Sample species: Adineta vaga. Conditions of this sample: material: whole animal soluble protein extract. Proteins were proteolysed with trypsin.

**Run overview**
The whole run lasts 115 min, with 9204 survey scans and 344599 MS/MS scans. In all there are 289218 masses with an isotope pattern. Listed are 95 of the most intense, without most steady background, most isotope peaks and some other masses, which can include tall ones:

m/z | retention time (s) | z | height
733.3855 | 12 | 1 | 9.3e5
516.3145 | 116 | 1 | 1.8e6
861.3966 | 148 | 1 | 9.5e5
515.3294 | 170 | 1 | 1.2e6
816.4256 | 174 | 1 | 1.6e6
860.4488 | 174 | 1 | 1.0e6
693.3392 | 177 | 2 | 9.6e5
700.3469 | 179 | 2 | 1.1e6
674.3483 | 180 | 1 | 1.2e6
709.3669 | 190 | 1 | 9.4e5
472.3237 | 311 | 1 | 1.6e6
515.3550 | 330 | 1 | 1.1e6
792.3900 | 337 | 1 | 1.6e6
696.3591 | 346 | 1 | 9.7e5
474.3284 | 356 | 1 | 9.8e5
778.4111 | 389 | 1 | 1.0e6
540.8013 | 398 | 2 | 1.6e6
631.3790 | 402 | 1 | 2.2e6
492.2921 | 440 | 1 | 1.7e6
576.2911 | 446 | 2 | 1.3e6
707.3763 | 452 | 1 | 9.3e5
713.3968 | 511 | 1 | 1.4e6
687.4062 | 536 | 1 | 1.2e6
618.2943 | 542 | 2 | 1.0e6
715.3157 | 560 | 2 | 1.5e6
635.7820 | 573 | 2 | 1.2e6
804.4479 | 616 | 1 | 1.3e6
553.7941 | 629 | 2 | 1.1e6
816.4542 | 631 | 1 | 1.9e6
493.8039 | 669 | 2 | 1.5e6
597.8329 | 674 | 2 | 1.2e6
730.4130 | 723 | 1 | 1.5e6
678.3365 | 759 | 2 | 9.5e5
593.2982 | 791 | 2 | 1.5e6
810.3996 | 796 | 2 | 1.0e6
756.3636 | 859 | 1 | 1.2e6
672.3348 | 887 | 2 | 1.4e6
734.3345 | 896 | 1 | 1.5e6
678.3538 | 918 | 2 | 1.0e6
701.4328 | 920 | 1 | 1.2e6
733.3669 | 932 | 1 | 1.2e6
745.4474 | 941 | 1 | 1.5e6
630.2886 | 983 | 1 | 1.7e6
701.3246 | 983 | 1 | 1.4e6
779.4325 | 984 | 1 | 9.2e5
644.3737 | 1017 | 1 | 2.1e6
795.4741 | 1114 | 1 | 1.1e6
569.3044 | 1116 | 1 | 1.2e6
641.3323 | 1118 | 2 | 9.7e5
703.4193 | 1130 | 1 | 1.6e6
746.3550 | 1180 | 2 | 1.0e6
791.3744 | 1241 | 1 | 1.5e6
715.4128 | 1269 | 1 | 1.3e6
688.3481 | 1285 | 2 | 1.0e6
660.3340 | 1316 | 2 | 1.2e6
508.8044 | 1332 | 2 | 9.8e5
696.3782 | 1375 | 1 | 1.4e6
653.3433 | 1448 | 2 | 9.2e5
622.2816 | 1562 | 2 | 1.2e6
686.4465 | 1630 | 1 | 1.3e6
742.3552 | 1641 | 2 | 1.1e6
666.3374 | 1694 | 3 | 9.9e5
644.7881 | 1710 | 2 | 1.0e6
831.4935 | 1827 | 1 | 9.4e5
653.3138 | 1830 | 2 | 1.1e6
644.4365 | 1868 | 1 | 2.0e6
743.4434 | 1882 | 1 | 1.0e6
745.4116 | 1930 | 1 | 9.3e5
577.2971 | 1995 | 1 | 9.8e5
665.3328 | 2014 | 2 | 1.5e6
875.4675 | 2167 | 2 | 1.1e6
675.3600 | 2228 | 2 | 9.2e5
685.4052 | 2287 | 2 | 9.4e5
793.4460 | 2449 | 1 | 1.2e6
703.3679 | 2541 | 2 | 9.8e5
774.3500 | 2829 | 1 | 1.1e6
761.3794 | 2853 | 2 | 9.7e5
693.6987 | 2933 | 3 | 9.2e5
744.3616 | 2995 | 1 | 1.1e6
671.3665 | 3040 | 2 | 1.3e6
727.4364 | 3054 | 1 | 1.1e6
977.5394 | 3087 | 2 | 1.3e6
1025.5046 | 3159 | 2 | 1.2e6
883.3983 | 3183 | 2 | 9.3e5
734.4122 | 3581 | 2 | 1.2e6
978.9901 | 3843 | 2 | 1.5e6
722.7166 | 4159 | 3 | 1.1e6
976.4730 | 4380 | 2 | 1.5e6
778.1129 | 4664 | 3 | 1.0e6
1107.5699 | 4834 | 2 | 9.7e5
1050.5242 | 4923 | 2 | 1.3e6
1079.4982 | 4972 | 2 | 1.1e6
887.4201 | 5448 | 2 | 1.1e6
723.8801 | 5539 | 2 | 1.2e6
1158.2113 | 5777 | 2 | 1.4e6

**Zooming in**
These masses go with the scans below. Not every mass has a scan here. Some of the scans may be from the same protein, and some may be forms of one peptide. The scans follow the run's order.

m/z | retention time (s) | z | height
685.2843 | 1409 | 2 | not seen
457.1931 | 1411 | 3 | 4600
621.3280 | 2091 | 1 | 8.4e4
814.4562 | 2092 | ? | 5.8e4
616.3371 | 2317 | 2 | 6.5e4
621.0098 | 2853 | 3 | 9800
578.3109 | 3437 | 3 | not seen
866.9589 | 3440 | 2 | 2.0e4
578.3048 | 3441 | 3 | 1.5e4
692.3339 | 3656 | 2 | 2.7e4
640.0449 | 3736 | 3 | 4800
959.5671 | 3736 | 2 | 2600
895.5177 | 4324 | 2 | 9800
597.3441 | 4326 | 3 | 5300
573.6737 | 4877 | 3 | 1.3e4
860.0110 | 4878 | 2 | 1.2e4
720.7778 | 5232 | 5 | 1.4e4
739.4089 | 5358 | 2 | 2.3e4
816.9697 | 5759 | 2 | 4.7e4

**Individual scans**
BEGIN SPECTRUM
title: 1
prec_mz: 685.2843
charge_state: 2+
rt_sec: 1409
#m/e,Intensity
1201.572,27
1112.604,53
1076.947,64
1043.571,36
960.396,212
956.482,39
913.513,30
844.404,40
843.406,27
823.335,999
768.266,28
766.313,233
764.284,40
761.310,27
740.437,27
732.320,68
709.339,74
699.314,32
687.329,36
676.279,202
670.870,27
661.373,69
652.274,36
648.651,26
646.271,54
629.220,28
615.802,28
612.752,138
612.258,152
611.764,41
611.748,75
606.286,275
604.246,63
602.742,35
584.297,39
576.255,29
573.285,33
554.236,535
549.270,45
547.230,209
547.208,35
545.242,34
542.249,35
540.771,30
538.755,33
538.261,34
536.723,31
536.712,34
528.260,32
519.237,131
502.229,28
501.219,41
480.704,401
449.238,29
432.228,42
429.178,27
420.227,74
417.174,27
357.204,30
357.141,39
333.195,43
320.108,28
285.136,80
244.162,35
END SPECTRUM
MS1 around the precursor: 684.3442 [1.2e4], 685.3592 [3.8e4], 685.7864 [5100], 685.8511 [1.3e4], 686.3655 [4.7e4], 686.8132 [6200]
First choice: FDFHGC(+57.02)GESTGR
Estimated probability: 99%
From: TIR domain-containing protein (EDS130_LOCUS26908, A0A814YJU9, Adineta ricciae)
Ions assigned: 420.227 is y4 | 549.270 is y5 | 606.286 is y6 | 766.313 is y7 | 823.335 is y8 | 960.396 is y9 | 480.704 is y9^2+ | 554.236 is y10^2+ | 611.748 is y11^2+ | 547.230 is b4 | 604.246 is b5 | 764.284 is b6 | 602.742 is y11-18^2+ | 519.237 is a4 | 576.255 is a5 | 676.279 is p-18^2+ | 285.136 is int(FH)

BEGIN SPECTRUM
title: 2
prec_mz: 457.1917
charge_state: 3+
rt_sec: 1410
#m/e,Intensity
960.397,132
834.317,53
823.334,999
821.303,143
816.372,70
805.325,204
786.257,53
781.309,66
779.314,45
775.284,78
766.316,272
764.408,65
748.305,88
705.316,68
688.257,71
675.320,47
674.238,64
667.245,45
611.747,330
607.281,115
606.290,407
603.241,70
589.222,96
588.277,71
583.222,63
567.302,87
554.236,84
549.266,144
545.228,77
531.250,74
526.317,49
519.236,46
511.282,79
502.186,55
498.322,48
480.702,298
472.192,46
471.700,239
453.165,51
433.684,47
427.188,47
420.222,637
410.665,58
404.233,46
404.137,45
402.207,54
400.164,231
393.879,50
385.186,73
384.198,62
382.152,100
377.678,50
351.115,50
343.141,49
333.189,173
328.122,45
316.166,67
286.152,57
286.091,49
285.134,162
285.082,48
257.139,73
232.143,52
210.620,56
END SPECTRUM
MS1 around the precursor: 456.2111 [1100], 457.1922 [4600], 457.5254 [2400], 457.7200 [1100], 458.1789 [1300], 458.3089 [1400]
The same neutral mass as scan 1, at another charge and at about the same time. The peaks in common include scan 1's y5, y6, y7, y8, y9, y9^2+, y10^2+ and y11^2+.
First choice: FDFHGC(+57.02)GESTGR
Estimated probability: 99%
From: TIR domain-containing protein (EDS130_LOCUS26908, A0A814YJU9, Adineta ricciae)
Ions assigned: 232.143 is y2 | 333.189 is y3 | 420.222 is y4 | 549.266 is y5 | 606.290 is y6 | 766.316 is y7 | 823.334 is y8 | 960.397 is y9 | 480.702 is y9^2+ | 554.236 is y10^2+ | 611.747 is y11^2+ | 821.303 is b7 | 316.166 is y3-17 | 402.207 is y4-18 | 531.250 is y5-18 | 588.277 is y6-18 | 748.305 is y7-18 | 805.325 is y8-18 | 471.700 is y9-18^2+ | 472.192 is y9-17^2+ | 545.228 is y10-18^2+ | 603.241 is y11-17^2+ | 589.222 is b11-18^2+ | 257.139 is int(FH-28) | 285.134 is int(FH) | 400.164 is int(DFH) | 502.186 is int(FHGC(+57.02))

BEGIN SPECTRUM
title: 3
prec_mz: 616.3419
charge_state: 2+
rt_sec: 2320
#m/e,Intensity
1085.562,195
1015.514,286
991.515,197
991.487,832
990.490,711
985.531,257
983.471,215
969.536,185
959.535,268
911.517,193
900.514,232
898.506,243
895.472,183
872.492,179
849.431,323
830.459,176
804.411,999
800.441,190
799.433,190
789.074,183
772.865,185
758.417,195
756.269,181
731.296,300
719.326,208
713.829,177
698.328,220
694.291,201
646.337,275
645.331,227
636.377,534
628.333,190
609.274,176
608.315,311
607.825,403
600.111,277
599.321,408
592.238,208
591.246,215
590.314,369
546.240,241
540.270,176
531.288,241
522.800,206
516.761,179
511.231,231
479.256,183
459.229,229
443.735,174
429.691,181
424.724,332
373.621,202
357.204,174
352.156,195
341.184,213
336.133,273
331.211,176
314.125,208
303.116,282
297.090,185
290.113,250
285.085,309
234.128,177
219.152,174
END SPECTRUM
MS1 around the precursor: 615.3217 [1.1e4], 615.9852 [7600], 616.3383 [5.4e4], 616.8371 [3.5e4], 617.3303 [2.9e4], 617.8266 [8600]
First choice: unassigned

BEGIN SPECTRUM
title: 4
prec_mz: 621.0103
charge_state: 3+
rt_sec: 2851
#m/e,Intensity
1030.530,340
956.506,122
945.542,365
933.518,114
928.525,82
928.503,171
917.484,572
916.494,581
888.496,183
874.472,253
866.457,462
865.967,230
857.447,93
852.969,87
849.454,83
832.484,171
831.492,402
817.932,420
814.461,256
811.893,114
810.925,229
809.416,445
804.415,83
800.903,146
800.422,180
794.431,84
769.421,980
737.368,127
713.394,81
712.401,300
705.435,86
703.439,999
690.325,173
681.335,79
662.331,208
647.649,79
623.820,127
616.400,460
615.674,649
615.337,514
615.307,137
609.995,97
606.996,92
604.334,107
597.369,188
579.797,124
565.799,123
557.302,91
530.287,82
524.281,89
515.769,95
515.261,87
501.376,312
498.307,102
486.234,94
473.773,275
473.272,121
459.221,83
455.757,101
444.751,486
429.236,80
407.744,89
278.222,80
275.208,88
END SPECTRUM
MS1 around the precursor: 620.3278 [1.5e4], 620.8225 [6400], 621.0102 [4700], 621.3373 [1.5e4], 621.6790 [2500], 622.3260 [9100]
First choice: LIDRVDGFNQSDLLKK
Estimated probability: 99%
From: Glutaredoxin domain-containing protein (XAT740_LOCUS28914, A0A815E4H5, Adineta ricciae)
Ions assigned: 275.208 is y2 | 501.376 is y4 | 616.400 is y5 | 703.439 is y6 | 831.492 is y7 | 945.542 is y8 | 473.272 is y8^2+ | 817.932 is y14^2+ | 874.472 is y15^2+ | 498.307 is b4 | 597.369 is b5 | 712.401 is b6 | 769.421 is b7 | 916.494 is b8 | 1030.530 is b9 | 515.769 is b9^2+ | 579.797 is b10^2+ | 737.368 is b13^2+ | 814.461 is y7-17 | 407.744 is y7-17^2+ | 928.503 is y8-17 | 623.820 is y11-18^2+ | 809.416 is y14-17^2+ | 865.967 is y15-17^2+ | 849.454 is b15-17^2+ | 888.496 is a8 | 615.337 is p-17^3+ | 429.236 is int(SDLL) | 486.234 is int(DRVD) | 615.674 is p-17^3+ isotope

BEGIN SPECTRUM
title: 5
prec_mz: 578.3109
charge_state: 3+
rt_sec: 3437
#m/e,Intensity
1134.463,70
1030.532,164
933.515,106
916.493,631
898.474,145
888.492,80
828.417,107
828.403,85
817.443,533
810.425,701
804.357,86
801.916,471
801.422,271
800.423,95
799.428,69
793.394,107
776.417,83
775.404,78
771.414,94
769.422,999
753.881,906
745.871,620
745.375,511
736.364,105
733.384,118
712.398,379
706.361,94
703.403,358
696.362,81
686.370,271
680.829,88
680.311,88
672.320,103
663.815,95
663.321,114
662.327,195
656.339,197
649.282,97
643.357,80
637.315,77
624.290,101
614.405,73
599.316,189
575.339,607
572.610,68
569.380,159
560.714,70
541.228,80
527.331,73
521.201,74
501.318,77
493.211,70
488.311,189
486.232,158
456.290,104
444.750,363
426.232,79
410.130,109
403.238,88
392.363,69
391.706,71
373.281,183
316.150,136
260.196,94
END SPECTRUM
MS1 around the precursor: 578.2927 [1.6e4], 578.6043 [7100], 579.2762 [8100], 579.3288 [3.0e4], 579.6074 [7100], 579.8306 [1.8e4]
Relative to scan 4, the neutral mass is about 128.10 Da lighter. The peaks in common include that scan's b6, b7, b8 and b9. Shifted by that mass: that scan's y4 to 373.281 (y3 here), y5 to 488.311 (y4 here), y6 to 575.339 (y5 here), y7 to 703.403 (y6 here), y8 to 817.443 (y7 here).
First choice: LIDRVDGFNQSDLLK
Estimated probability: 99%
From: Glutaredoxin domain-containing protein (XAT740_LOCUS28914, A0A815E4H5, Adineta ricciae)
Ions assigned: 260.196 is y2 | 373.281 is y3 | 488.311 is y4 | 575.339 is y5 | 703.403 is y6 | 817.443 is y7 | 696.362 is y12^2+ | 753.881 is y13^2+ | 810.425 is y14^2+ | 712.398 is b6 | 769.422 is b7 | 916.493 is b8 | 1030.532 is b9 | 680.829 is b12^2+ | 686.370 is y6-17 | 799.428 is y7-18 | 800.423 is y7-17 | 745.375 is y13-17^2+ | 801.422 is y14-18^2+ | 801.916 is y14-17^2+ | 898.474 is b8-18 | 672.320 is b12-17^2+ | 888.492 is a8 | 316.150 is int(SDL) | 486.232 is int(DRVD) | 745.871 is y13-17^2+ isotope

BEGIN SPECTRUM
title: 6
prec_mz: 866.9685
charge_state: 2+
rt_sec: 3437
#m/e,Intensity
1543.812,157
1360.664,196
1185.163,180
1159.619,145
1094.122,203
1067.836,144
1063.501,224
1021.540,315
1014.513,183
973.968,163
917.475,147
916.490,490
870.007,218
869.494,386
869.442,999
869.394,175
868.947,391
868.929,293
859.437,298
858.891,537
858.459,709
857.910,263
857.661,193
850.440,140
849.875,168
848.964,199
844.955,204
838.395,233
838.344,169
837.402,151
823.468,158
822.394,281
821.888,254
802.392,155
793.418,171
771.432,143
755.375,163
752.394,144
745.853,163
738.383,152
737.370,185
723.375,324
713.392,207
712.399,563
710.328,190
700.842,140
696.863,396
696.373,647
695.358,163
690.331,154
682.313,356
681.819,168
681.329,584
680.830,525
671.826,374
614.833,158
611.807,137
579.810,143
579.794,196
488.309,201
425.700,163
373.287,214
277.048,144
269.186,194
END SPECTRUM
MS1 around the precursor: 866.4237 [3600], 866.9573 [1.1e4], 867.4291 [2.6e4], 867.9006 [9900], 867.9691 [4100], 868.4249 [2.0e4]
Same neutral mass as scan 5, in a different charge state and at about the same time. Shared peaks include scan 5's b6, b8, b12^2+, y3, y4 and y12^2+.
First choice: LIDRVDGFNQSDLLK
Estimated probability: 99%
From: Glutaredoxin domain-containing protein (XAT740_LOCUS28914, A0A815E4H5, Adineta ricciae)
Ions assigned: 373.287 is y3 | 488.309 is y4 | 1021.540 is y9 | 696.373 is y12^2+ | 712.399 is b6 | 916.490 is b8 | 579.794 is b10^2+ | 1360.664 is b12 | 680.830 is b12^2+ | 737.370 is b13^2+ | 752.394 is b7-17 | 671.826 is b12-18^2+ | 858.459 is p-17^2+ | 681.329 is b12^2+ isotope

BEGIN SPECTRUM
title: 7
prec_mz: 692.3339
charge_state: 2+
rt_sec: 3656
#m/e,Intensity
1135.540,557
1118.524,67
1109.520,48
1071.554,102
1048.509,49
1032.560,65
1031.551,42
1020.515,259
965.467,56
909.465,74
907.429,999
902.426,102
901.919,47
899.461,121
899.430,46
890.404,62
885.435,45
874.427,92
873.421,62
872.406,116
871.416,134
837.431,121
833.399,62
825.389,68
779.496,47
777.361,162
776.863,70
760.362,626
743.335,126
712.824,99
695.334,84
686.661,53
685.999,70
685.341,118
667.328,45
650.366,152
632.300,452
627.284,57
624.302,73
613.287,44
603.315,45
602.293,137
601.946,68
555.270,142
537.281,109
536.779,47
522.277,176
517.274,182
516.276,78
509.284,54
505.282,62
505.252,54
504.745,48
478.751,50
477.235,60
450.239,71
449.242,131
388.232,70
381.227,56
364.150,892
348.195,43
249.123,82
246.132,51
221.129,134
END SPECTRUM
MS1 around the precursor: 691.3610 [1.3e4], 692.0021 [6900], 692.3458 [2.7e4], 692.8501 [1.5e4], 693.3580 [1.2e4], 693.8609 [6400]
First choice: TFDIFQDENVR
Estimated probability: 99%
From: a variant or close relative of Glutaredoxin domain-containing protein (XAT740_LOCUS28914, A0A815E4H5, Adineta ricciae)
Ions assigned: 388.232 is y3 | 517.274 is y4 | 632.300 is y5 | 760.362 is y6 | 907.429 is y7 | 1020.515 is y8 | 1135.540 is y9 | 249.123 is b2 | 364.150 is b3 | 477.235 is b4 | 624.302 is b5 | 743.335 is y6-17 | 890.404 is y7-17 | 1118.524 is y9-17 | 221.129 is a2 | 449.242 is a4
Likely also present: GTLHQIAEDTHWYPFMK, 3+, precursor 692.00. Ions: 522.277 is y4 | 537.281 is b5 | 650.366 is b6 | 685.341 is y5 | 871.416 is y6 | 965.467 is b9 | 1109.520 is y8

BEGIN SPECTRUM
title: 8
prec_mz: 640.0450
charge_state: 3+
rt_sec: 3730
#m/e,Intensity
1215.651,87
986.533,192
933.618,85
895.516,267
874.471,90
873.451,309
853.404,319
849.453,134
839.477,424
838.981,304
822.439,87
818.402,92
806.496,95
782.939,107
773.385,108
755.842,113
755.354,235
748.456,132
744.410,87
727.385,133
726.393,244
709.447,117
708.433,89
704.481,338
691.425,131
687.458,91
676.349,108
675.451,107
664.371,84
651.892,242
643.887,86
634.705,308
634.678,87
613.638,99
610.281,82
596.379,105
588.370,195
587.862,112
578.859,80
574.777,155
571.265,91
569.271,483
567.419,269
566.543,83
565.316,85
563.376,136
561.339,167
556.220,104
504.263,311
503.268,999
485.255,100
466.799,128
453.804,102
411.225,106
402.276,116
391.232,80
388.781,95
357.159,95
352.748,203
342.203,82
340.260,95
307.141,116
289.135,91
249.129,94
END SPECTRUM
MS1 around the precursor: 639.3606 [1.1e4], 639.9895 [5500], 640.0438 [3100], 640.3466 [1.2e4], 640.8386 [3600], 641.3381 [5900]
First choice: KLLLVHVELEQIPVC(+57.02)K
Estimated probability: 99%
From: Glutaredoxin domain-containing protein (XAT740_LOCUS28914, A0A815E4H5, Adineta ricciae)
Ions assigned: 307.141 is y2 | 503.268 is y4 | 744.410 is y6 | 873.451 is y7 | 986.533 is y8 | 676.349 is y11^2+ | 838.981 is y14^2+ | 895.516 is y15^2+ | 567.419 is b5 | 704.481 is b6 | 352.748 is b6^2+ | 402.276 is b7^2+ | 466.799 is b8^2+ | 587.862 is b10^2+ | 651.892 is b11^2+ | 708.433 is b12^2+ | 806.496 is b14^2+ | 289.135 is y2-18 | 727.385 is y6-17 | 485.255 is y8-17^2+ | 687.458 is b6-17 | 578.859 is b10-18^2+ | 748.456 is b13-17^2+ | 340.260 is int(LLL) | 342.203 is int(VEL) | 357.159 is int(PVC(+57.02)) | 839.477 is y14^2+ isotope

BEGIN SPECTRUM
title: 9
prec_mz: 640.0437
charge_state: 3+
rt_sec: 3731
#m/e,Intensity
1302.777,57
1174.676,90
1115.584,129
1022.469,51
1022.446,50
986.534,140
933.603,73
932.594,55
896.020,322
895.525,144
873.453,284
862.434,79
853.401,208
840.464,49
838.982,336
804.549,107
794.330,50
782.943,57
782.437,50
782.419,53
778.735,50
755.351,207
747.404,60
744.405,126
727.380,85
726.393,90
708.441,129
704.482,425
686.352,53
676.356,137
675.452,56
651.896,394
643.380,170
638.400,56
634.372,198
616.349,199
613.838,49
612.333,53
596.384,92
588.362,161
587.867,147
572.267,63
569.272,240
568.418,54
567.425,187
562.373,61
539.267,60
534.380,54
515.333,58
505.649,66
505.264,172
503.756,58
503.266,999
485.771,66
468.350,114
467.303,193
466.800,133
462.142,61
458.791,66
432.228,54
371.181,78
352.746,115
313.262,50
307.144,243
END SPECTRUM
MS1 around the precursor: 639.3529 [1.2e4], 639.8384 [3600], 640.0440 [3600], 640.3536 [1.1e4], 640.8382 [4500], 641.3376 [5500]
Same precursor as scan 8 and at about the same time. Shared peaks include that scan's y2, y4, y6, y7, y8, y11^2+, y14^2+ and y15^2+.
First choice: KLLLVHVELEQIPVC(+57.02)K
Estimated probability: 99%
From: Glutaredoxin domain-containing protein (XAT740_LOCUS28914, A0A815E4H5, Adineta ricciae)
Ions assigned: 307.144 is y2 | 503.266 is y4 | 616.349 is y5 | 744.405 is y6 | 873.453 is y7 | 986.534 is y8 | 1115.584 is y9 | 676.356 is y11^2+ | 782.437 is y13^2+ | 838.982 is y14^2+ | 895.525 is y15^2+ | 468.350 is b4 | 567.425 is b5 | 704.482 is b6 | 352.746 is b6^2+ | 932.594 is b8 | 466.800 is b8^2+ | 587.867 is b10^2+ | 1302.777 is b11 | 651.896 is b11^2+ | 708.441 is b12^2+ | 727.380 is y6-17 | 643.380 is b11-17^2+ | 634.372 is p-17^3+ | 782.943 is y13^2+ isotope

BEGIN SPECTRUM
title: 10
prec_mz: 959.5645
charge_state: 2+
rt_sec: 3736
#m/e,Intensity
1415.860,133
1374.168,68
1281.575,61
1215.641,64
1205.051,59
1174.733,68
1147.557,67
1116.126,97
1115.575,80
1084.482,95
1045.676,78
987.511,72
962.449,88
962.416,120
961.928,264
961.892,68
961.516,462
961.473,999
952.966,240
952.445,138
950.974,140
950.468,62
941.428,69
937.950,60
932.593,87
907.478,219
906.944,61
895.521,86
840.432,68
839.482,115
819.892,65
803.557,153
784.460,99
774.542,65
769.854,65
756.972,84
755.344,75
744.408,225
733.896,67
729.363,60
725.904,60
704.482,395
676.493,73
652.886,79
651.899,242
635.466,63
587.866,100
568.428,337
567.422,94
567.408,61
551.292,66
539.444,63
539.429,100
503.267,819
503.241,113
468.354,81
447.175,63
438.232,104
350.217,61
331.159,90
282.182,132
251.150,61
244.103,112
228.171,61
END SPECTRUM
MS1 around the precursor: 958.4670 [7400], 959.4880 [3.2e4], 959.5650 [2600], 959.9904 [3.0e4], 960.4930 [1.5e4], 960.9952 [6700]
Same neutral mass as scan 8, in a different charge state and at about the same time. Shared peaks include that scan's b5, b6, b10^2+, b11^2+, y4, y6 and y15^2+.
First choice: KLLLVHVELEQIPVC(+57.02)K
Estimated probability: 99%
From: Glutaredoxin domain-containing protein (XAT740_LOCUS28914, A0A815E4H5, Adineta ricciae)
Ions assigned: 503.267 is y4 | 744.408 is y6 | 1115.575 is y9 | 725.904 is y12^2+ | 895.521 is y15^2+ | 468.354 is b4 | 567.422 is b5 | 704.482 is b6 | 803.557 is b7 | 932.593 is b8 | 1045.676 is b9 | 1174.733 is b10 | 587.866 is b10^2+ | 651.899 is b11^2+ | 1415.860 is b12 | 756.972 is b13^2+ | 539.429 is a5 | 676.493 is a6 | 350.217 is int(LVH)

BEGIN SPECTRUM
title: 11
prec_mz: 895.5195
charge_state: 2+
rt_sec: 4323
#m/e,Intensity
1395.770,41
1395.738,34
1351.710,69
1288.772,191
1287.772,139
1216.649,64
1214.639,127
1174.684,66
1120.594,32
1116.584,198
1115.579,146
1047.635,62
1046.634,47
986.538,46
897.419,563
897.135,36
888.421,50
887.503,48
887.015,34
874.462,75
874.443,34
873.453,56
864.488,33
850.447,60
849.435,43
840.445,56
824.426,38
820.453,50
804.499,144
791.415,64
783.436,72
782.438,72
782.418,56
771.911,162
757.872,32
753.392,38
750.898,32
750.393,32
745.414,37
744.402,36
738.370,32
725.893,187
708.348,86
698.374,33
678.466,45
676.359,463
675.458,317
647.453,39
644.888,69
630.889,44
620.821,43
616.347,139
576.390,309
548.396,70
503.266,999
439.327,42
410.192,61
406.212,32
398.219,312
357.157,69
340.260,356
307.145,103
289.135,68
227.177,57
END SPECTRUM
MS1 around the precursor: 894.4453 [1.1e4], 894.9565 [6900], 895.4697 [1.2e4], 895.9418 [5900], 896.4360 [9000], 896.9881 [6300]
Relative to scan 9, the neutral mass is about 128.08 Da lighter. The peaks in common include that scan's y4, y5, y6, y7, y8, y9, y11^2+ and y13^2+. Moved by the same mass: that scan's b4 to 340.260 (b3 here), b6 to 576.390 (b5 here), b8 to 804.499 (b7 here), b11 to 1174.684 (b10 here).
First choice: LLLVHVELEQIPVC(+57.02)K
Estimated probability: 99%
From: Glutaredoxin domain-containing protein (XAT740_LOCUS28914, A0A815E4H5, Adineta ricciae)
Ions assigned: 307.145 is y2 | 406.212 is y3 | 503.266 is y4 | 616.347 is y5 | 744.402 is y6 | 873.453 is y7 | 986.538 is y8 | 1115.579 is y9 | 1214.639 is y10 | 1351.710 is y11 | 676.359 is y11^2+ | 725.893 is y12^2+ | 782.438 is y13^2+ | 227.177 is b2 | 340.260 is b3 | 439.327 is b4 | 576.390 is b5 | 675.458 is b6 | 804.499 is b7 | 1046.634 is b9 | 1174.684 is b10 | 1287.772 is b11 | 289.135 is y2-18 | 548.396 is a5 | 887.015 is p-17^2+ | 1116.584 is y9 isotope | 1288.772 is b11 isotope

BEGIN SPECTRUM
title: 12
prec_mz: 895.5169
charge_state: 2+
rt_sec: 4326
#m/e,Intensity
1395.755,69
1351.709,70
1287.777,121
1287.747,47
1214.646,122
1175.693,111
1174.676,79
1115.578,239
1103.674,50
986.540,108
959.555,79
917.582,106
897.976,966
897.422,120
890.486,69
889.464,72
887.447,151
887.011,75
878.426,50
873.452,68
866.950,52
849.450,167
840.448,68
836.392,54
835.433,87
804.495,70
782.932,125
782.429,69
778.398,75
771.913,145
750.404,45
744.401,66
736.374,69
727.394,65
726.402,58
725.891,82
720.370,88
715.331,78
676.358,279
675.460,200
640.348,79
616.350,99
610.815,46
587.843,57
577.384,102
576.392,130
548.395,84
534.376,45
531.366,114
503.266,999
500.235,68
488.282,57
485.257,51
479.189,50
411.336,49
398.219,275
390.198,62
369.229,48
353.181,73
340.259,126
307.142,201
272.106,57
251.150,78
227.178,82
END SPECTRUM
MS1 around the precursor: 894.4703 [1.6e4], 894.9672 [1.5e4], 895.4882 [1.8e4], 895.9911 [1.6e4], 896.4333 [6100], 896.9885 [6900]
The same precursor as scan 11 and at about the same time. The peaks in common include that scan's y7, y8, y9, y10, y11, y11^2+, y12^2+ and y13^2+.
First choice: LLLVHVELEQIPVC(+57.02)K
Estimated probability: 99%
From: Glutaredoxin domain-containing protein (XAT740_LOCUS28914, A0A815E4H5, Adineta ricciae)
Ions assigned: 307.142 is y2 | 503.266 is y4 | 616.350 is y5 | 744.401 is y6 | 873.452 is y7 | 986.540 is y8 | 1115.578 is y9 | 1214.646 is y10 | 1351.709 is y11 | 676.358 is y11^2+ | 725.891 is y12^2+ | 782.429 is y13^2+ | 227.178 is b2 | 340.259 is b3 | 576.392 is b5 | 675.460 is b6 | 804.495 is b7 | 917.582 is b8 | 1174.676 is b10 | 587.843 is b10^2+ | 1287.777 is b11 | 727.394 is y6-17 | 485.257 is y8-17^2+ | 548.395 is a5 | 887.011 is p-17^2+ | 500.235 is int(ELEQ) | 782.932 is y13^2+ isotope

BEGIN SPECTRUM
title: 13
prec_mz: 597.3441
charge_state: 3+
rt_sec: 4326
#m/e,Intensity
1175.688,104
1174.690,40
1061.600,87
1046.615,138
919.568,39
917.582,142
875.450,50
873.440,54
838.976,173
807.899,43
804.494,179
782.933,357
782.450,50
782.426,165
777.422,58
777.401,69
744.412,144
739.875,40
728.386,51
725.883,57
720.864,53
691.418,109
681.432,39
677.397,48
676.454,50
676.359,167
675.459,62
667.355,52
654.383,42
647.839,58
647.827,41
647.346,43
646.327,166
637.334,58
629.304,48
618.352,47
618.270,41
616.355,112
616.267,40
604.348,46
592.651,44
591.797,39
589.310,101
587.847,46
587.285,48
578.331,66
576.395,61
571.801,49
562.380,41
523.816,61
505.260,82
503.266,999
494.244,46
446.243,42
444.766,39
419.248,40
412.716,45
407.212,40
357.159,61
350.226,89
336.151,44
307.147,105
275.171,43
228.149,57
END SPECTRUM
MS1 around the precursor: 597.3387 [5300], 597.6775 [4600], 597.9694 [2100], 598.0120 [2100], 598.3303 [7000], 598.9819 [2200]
The same neutral mass as scan 12, at another charge and at about the same time. Shared peaks include scan 12's y2, y4, y5, y6, y7, y11^2+, y12^2+ and y13^2+.
First choice: LLLVHVELEQIPVC(+57.02)K
Estimated probability: 99%
From: Glutaredoxin domain-containing protein (XAT740_LOCUS28914, A0A815E4H5, Adineta ricciae)
Ions assigned: 307.147 is y2 | 503.266 is y4 | 616.355 is y5 | 744.412 is y6 | 873.440 is y7 | 676.359 is y11^2+ | 725.883 is y12^2+ | 782.426 is y13^2+ | 838.976 is y14^2+ | 576.395 is b5 | 675.459 is b6 | 804.494 is b7 | 917.582 is b8 | 1046.615 is b9 | 523.816 is b9^2+ | 1174.690 is b10 | 587.847 is b10^2+ | 667.355 is y11-18^2+ | 357.159 is int(PVC(+57.02))

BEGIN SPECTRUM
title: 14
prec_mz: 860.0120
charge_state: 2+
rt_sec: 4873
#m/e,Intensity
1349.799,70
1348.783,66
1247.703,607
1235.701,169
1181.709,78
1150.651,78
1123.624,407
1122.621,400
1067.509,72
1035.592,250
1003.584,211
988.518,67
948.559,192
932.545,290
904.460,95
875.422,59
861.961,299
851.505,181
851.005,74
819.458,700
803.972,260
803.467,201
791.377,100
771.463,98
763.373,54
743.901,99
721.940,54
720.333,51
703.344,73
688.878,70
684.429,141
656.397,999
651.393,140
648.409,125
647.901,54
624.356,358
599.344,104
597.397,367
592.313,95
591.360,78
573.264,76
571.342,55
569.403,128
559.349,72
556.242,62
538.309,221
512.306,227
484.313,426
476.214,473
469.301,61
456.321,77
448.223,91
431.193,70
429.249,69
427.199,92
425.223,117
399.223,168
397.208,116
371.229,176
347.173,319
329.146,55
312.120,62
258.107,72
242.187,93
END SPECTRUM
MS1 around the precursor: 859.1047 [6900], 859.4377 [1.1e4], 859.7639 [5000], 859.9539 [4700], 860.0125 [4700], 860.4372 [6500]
First choice: IKELLSSSPIILFMK
Estimated probability: 98%
From: Glutaredoxin domain-containing protein (XAT740_LOCUS28914, A0A815E4H5, Adineta ricciae)
Ions assigned: 425.223 is y3 | 538.309 is y4 | 651.393 is y5 | 948.559 is y8 | 1035.592 is y9 | 1122.621 is y10 | 1235.701 is y11 | 1348.783 is y12 | 803.467 is y14^2+ | 242.187 is b2 | 371.229 is b3 | 484.313 is b4 | 597.397 is b5 | 684.429 is b6 | 771.463 is b7 | 1181.709 is b11 | 591.360 is b11^2+ | 647.901 is b12^2+ | 456.321 is a4 | 569.403 is a5 | 851.005 is p-18^2+ | 851.505 is p-17^2+ | 803.972 is y14^2+ isotope | 1123.624 is y10 isotope

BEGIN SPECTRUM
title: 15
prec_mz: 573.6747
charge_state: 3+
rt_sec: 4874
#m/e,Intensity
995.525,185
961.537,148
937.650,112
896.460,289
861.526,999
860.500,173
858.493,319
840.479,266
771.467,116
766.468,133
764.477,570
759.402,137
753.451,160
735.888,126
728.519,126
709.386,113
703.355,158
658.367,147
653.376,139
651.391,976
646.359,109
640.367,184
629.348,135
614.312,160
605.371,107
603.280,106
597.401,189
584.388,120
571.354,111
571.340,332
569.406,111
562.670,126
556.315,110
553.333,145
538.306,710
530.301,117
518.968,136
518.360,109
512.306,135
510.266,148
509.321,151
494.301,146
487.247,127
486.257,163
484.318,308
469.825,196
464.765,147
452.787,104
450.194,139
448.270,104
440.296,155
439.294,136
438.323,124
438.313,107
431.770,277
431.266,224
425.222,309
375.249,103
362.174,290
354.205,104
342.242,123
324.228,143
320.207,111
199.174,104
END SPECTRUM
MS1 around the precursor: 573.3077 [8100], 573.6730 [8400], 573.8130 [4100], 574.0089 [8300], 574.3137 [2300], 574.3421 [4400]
Same neutral mass as scan 14, in a different charge state and at about the same time. Shared peaks include scan 14's b4, b5, b7, y3, y4 and y5.
First choice: IKELLSSSPIILFMK
Estimated probability: 99%
From: Glutaredoxin domain-containing protein (XAT740_LOCUS28914, A0A815E4H5, Adineta ricciae)
Ions assigned: 425.222 is y3 | 538.306 is y4 | 651.391 is y5 | 764.477 is y6 | 861.526 is y7 | 431.266 is y7^2+ | 484.318 is b4 | 597.401 is b5 | 771.467 is b7 | 858.493 is b8 | 354.205 is b3-17 | 753.451 is b7-18 | 840.479 is b8-18 | 569.406 is a5 | 324.228 is int(PII)

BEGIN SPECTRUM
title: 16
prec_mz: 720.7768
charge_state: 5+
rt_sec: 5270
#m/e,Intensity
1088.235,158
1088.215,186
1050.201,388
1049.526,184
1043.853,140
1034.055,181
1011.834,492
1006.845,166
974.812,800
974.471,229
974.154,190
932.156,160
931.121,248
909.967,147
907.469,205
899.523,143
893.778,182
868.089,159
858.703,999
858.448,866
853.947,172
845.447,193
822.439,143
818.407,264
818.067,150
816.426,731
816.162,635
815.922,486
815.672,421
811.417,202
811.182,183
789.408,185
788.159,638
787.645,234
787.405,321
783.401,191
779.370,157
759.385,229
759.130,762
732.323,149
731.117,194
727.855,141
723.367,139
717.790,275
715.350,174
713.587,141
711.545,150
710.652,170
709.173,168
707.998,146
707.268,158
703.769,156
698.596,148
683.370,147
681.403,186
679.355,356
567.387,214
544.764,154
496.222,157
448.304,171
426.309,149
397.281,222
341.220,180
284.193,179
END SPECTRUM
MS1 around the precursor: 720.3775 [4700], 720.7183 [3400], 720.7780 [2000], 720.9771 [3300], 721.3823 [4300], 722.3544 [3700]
First choice: no reliable match

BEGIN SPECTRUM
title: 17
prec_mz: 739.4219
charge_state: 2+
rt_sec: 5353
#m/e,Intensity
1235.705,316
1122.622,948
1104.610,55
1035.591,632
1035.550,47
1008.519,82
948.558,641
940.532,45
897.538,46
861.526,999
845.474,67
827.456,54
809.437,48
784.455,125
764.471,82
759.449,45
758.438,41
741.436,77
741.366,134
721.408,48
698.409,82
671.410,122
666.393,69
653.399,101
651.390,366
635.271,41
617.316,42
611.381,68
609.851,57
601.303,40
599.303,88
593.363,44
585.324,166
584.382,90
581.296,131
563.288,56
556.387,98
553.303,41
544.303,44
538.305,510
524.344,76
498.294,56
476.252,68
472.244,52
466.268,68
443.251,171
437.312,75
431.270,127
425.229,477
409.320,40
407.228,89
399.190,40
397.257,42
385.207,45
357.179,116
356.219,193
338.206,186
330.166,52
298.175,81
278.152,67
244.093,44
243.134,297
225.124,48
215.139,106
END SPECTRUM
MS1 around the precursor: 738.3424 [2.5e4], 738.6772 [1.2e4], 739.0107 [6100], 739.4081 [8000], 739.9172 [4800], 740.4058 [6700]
Against scan 15, this peptide measures about 241.17 Da lighter. Recurring here: that scan's y4, y5, y6, y7 and y7^2+. Shifted by that mass: scan 15's b5 to 356.219 (b3 here), b8 to 617.316 (b6 here).
First choice: ELLSSSPIILFMK
Estimated probability: 99%
From: Glutaredoxin domain-containing protein (XAT740_LOCUS28914, A0A815E4H5, Adineta ricciae)
Ions assigned: 278.152 is y2 | 538.305 is y4 | 651.390 is y5 | 764.471 is y6 | 861.526 is y7 | 431.270 is y7^2+ | 948.558 is y8 | 1035.591 is y9 | 1122.622 is y10 | 1235.705 is y11 | 243.134 is b2 | 356.219 is b3 | 443.251 is b4 | 617.316 is b6 | 827.456 is b8 | 940.532 is b9 | 466.268 is y8-17^2+ | 1104.610 is y10-18 | 553.303 is y10-17^2+ | 609.851 is y11-17^2+ | 666.393 is y12-17^2+ | 225.124 is b2-18 | 338.206 is b3-18 | 599.303 is b6-18 | 809.437 is b8-18 | 215.139 is a2 | 298.175 is int(SPI) | 385.207 is int(SSPI) | 437.312 is int(PIIL) | 584.382 is int(PIILF)

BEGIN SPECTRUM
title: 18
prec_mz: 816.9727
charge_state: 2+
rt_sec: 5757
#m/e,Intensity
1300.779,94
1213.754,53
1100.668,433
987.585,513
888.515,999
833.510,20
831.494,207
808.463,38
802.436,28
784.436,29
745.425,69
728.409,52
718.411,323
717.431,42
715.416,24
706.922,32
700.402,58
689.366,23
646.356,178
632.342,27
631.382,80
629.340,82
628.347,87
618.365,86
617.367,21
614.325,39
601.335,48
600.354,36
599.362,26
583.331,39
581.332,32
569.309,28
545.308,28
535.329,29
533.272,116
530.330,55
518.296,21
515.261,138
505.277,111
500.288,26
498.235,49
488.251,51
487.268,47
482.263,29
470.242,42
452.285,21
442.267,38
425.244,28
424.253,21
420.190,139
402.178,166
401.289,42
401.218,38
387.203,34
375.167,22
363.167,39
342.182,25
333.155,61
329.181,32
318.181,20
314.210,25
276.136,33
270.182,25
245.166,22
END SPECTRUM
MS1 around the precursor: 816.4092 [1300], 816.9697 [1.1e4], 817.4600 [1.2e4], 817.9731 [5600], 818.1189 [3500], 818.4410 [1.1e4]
First choice: GFQSLLVGLSTEILR
Estimated probability: 99%
From: RIIa domain-containing protein (BJG266_LOCUS19691, A0A814LVE0, Adineta steineri)
Ions assigned: 401.289 is y3 | 530.330 is y4 | 631.382 is y5 | 718.411 is y6 | 831.494 is y7 | 888.515 is y8 | 987.585 is y9 | 1100.668 is y10 | 1213.754 is y11 | 1300.779 is y12 | 333.155 is b3 | 420.190 is b4 | 533.272 is b5 | 646.356 is b6 | 745.425 is b7 | 700.402 is y6-18 | 402.178 is b4-18 | 515.261 is b5-18 | 628.347 is b6-18 | 784.436 is b8-18 | 505.277 is a5 | 618.365 is a6 | 717.431 is a7 | 808.463 is p-17^2+ | 270.182 is int(LVG) | 276.136 is int(FQ) | 314.210 is int(SLL) | 329.181 is int(QSL) | 363.167 is int(FQS) | 442.267 is int(QSLL)

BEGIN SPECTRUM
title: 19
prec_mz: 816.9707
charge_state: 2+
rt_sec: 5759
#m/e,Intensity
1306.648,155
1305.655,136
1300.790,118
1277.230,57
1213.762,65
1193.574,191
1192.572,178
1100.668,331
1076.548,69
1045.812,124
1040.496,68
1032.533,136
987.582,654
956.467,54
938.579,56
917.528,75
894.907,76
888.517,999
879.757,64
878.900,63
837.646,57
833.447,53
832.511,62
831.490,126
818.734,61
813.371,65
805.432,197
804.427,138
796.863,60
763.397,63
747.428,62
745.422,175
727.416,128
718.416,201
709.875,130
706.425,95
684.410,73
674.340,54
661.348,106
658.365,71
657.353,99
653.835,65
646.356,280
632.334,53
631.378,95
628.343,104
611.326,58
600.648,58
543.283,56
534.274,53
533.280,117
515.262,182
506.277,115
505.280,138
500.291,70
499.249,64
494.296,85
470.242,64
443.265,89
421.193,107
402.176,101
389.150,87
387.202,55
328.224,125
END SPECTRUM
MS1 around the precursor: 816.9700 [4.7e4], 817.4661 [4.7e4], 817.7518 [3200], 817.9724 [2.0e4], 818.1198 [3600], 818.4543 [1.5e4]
The same precursor as scan 18 and at about the same time. The peaks in common include scan 18's y5, y6, y7, y8, y9, y10, y11 and y12.
First choice: GFQSLLVGLSTEILR
Estimated probability: 99%
From: RIIa domain-containing protein (BJG266_LOCUS19691, A0A814LVE0, Adineta steineri)
Ions assigned: 631.378 is y5 | 718.416 is y6 | 831.490 is y7 | 888.517 is y8 | 987.582 is y9 | 494.296 is y9^2+ | 1100.668 is y10 | 1213.762 is y11 | 1300.790 is y12 | 533.280 is b5 | 646.356 is b6 | 745.422 is b7 | 706.425 is y13-17^2+ | 402.176 is b4-18 | 515.262 is b5-18 | 628.343 is b6-18 | 727.416 is b7-18 | 505.280 is a5

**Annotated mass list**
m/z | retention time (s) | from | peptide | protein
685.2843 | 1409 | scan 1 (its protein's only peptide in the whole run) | FDFHGC(+57.02)GESTGR | TIR domain-containing protein (A0A814YJU9) (rests on one peptide)
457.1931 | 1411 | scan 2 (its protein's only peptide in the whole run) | FDFHGC(+57.02)GESTGR | TIR domain-containing protein (A0A814YJU9) (rests on one peptide)
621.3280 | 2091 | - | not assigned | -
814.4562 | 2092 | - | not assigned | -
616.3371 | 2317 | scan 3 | not assigned | -
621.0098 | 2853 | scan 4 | LIDRVDGFNQSDLLKK | Glutaredoxin domain-containing protein (A0A815E4H5)
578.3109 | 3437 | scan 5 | LIDRVDGFNQSDLLK | Glutaredoxin domain-containing protein (A0A815E4H5)
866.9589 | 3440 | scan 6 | LIDRVDGFNQSDLLK | Glutaredoxin domain-containing protein (A0A815E4H5)
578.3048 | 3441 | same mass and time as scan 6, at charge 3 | LIDRVDGFNQSDLLK | Glutaredoxin domain-containing protein (A0A815E4H5)
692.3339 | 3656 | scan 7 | TFDIFQDENVR | a variant or close relative of Glutaredoxin domain-containing protein (A0A815E4H5)
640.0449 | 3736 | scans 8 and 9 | KLLLVHVELEQIPVC(+57.02)K | Glutaredoxin domain-containing protein (A0A815E4H5)
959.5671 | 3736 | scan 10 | KLLLVHVELEQIPVC(+57.02)K | Glutaredoxin domain-containing protein (A0A815E4H5)
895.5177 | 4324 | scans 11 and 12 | LLLVHVELEQIPVC(+57.02)K | Glutaredoxin domain-containing protein (A0A815E4H5)
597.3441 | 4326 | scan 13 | LLLVHVELEQIPVC(+57.02)K | Glutaredoxin domain-containing protein (A0A815E4H5)
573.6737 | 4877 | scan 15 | IKELLSSSPIILFMK | Glutaredoxin domain-containing protein (A0A815E4H5)
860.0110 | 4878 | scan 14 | IKELLSSSPIILFMK | Glutaredoxin domain-containing protein (A0A815E4H5)
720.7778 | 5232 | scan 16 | not assigned | -
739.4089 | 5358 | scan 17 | ELLSSSPIILFMK | Glutaredoxin domain-containing protein (A0A815E4H5)
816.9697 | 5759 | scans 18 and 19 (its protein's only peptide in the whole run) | GFQSLLVGLSTEILR | RIIa domain-containing protein (A0A814LVE0) (rests on one peptide)

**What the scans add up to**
- Scans 4, 5, 6, 7, 8, 9, 10, 11, 12, 13, 14, 15 and 17: 7 peptides of Glutaredoxin domain-containing protein (XAT740_LOCUS28914, A0A815E4H5, Adineta ricciae) or of its close relatives.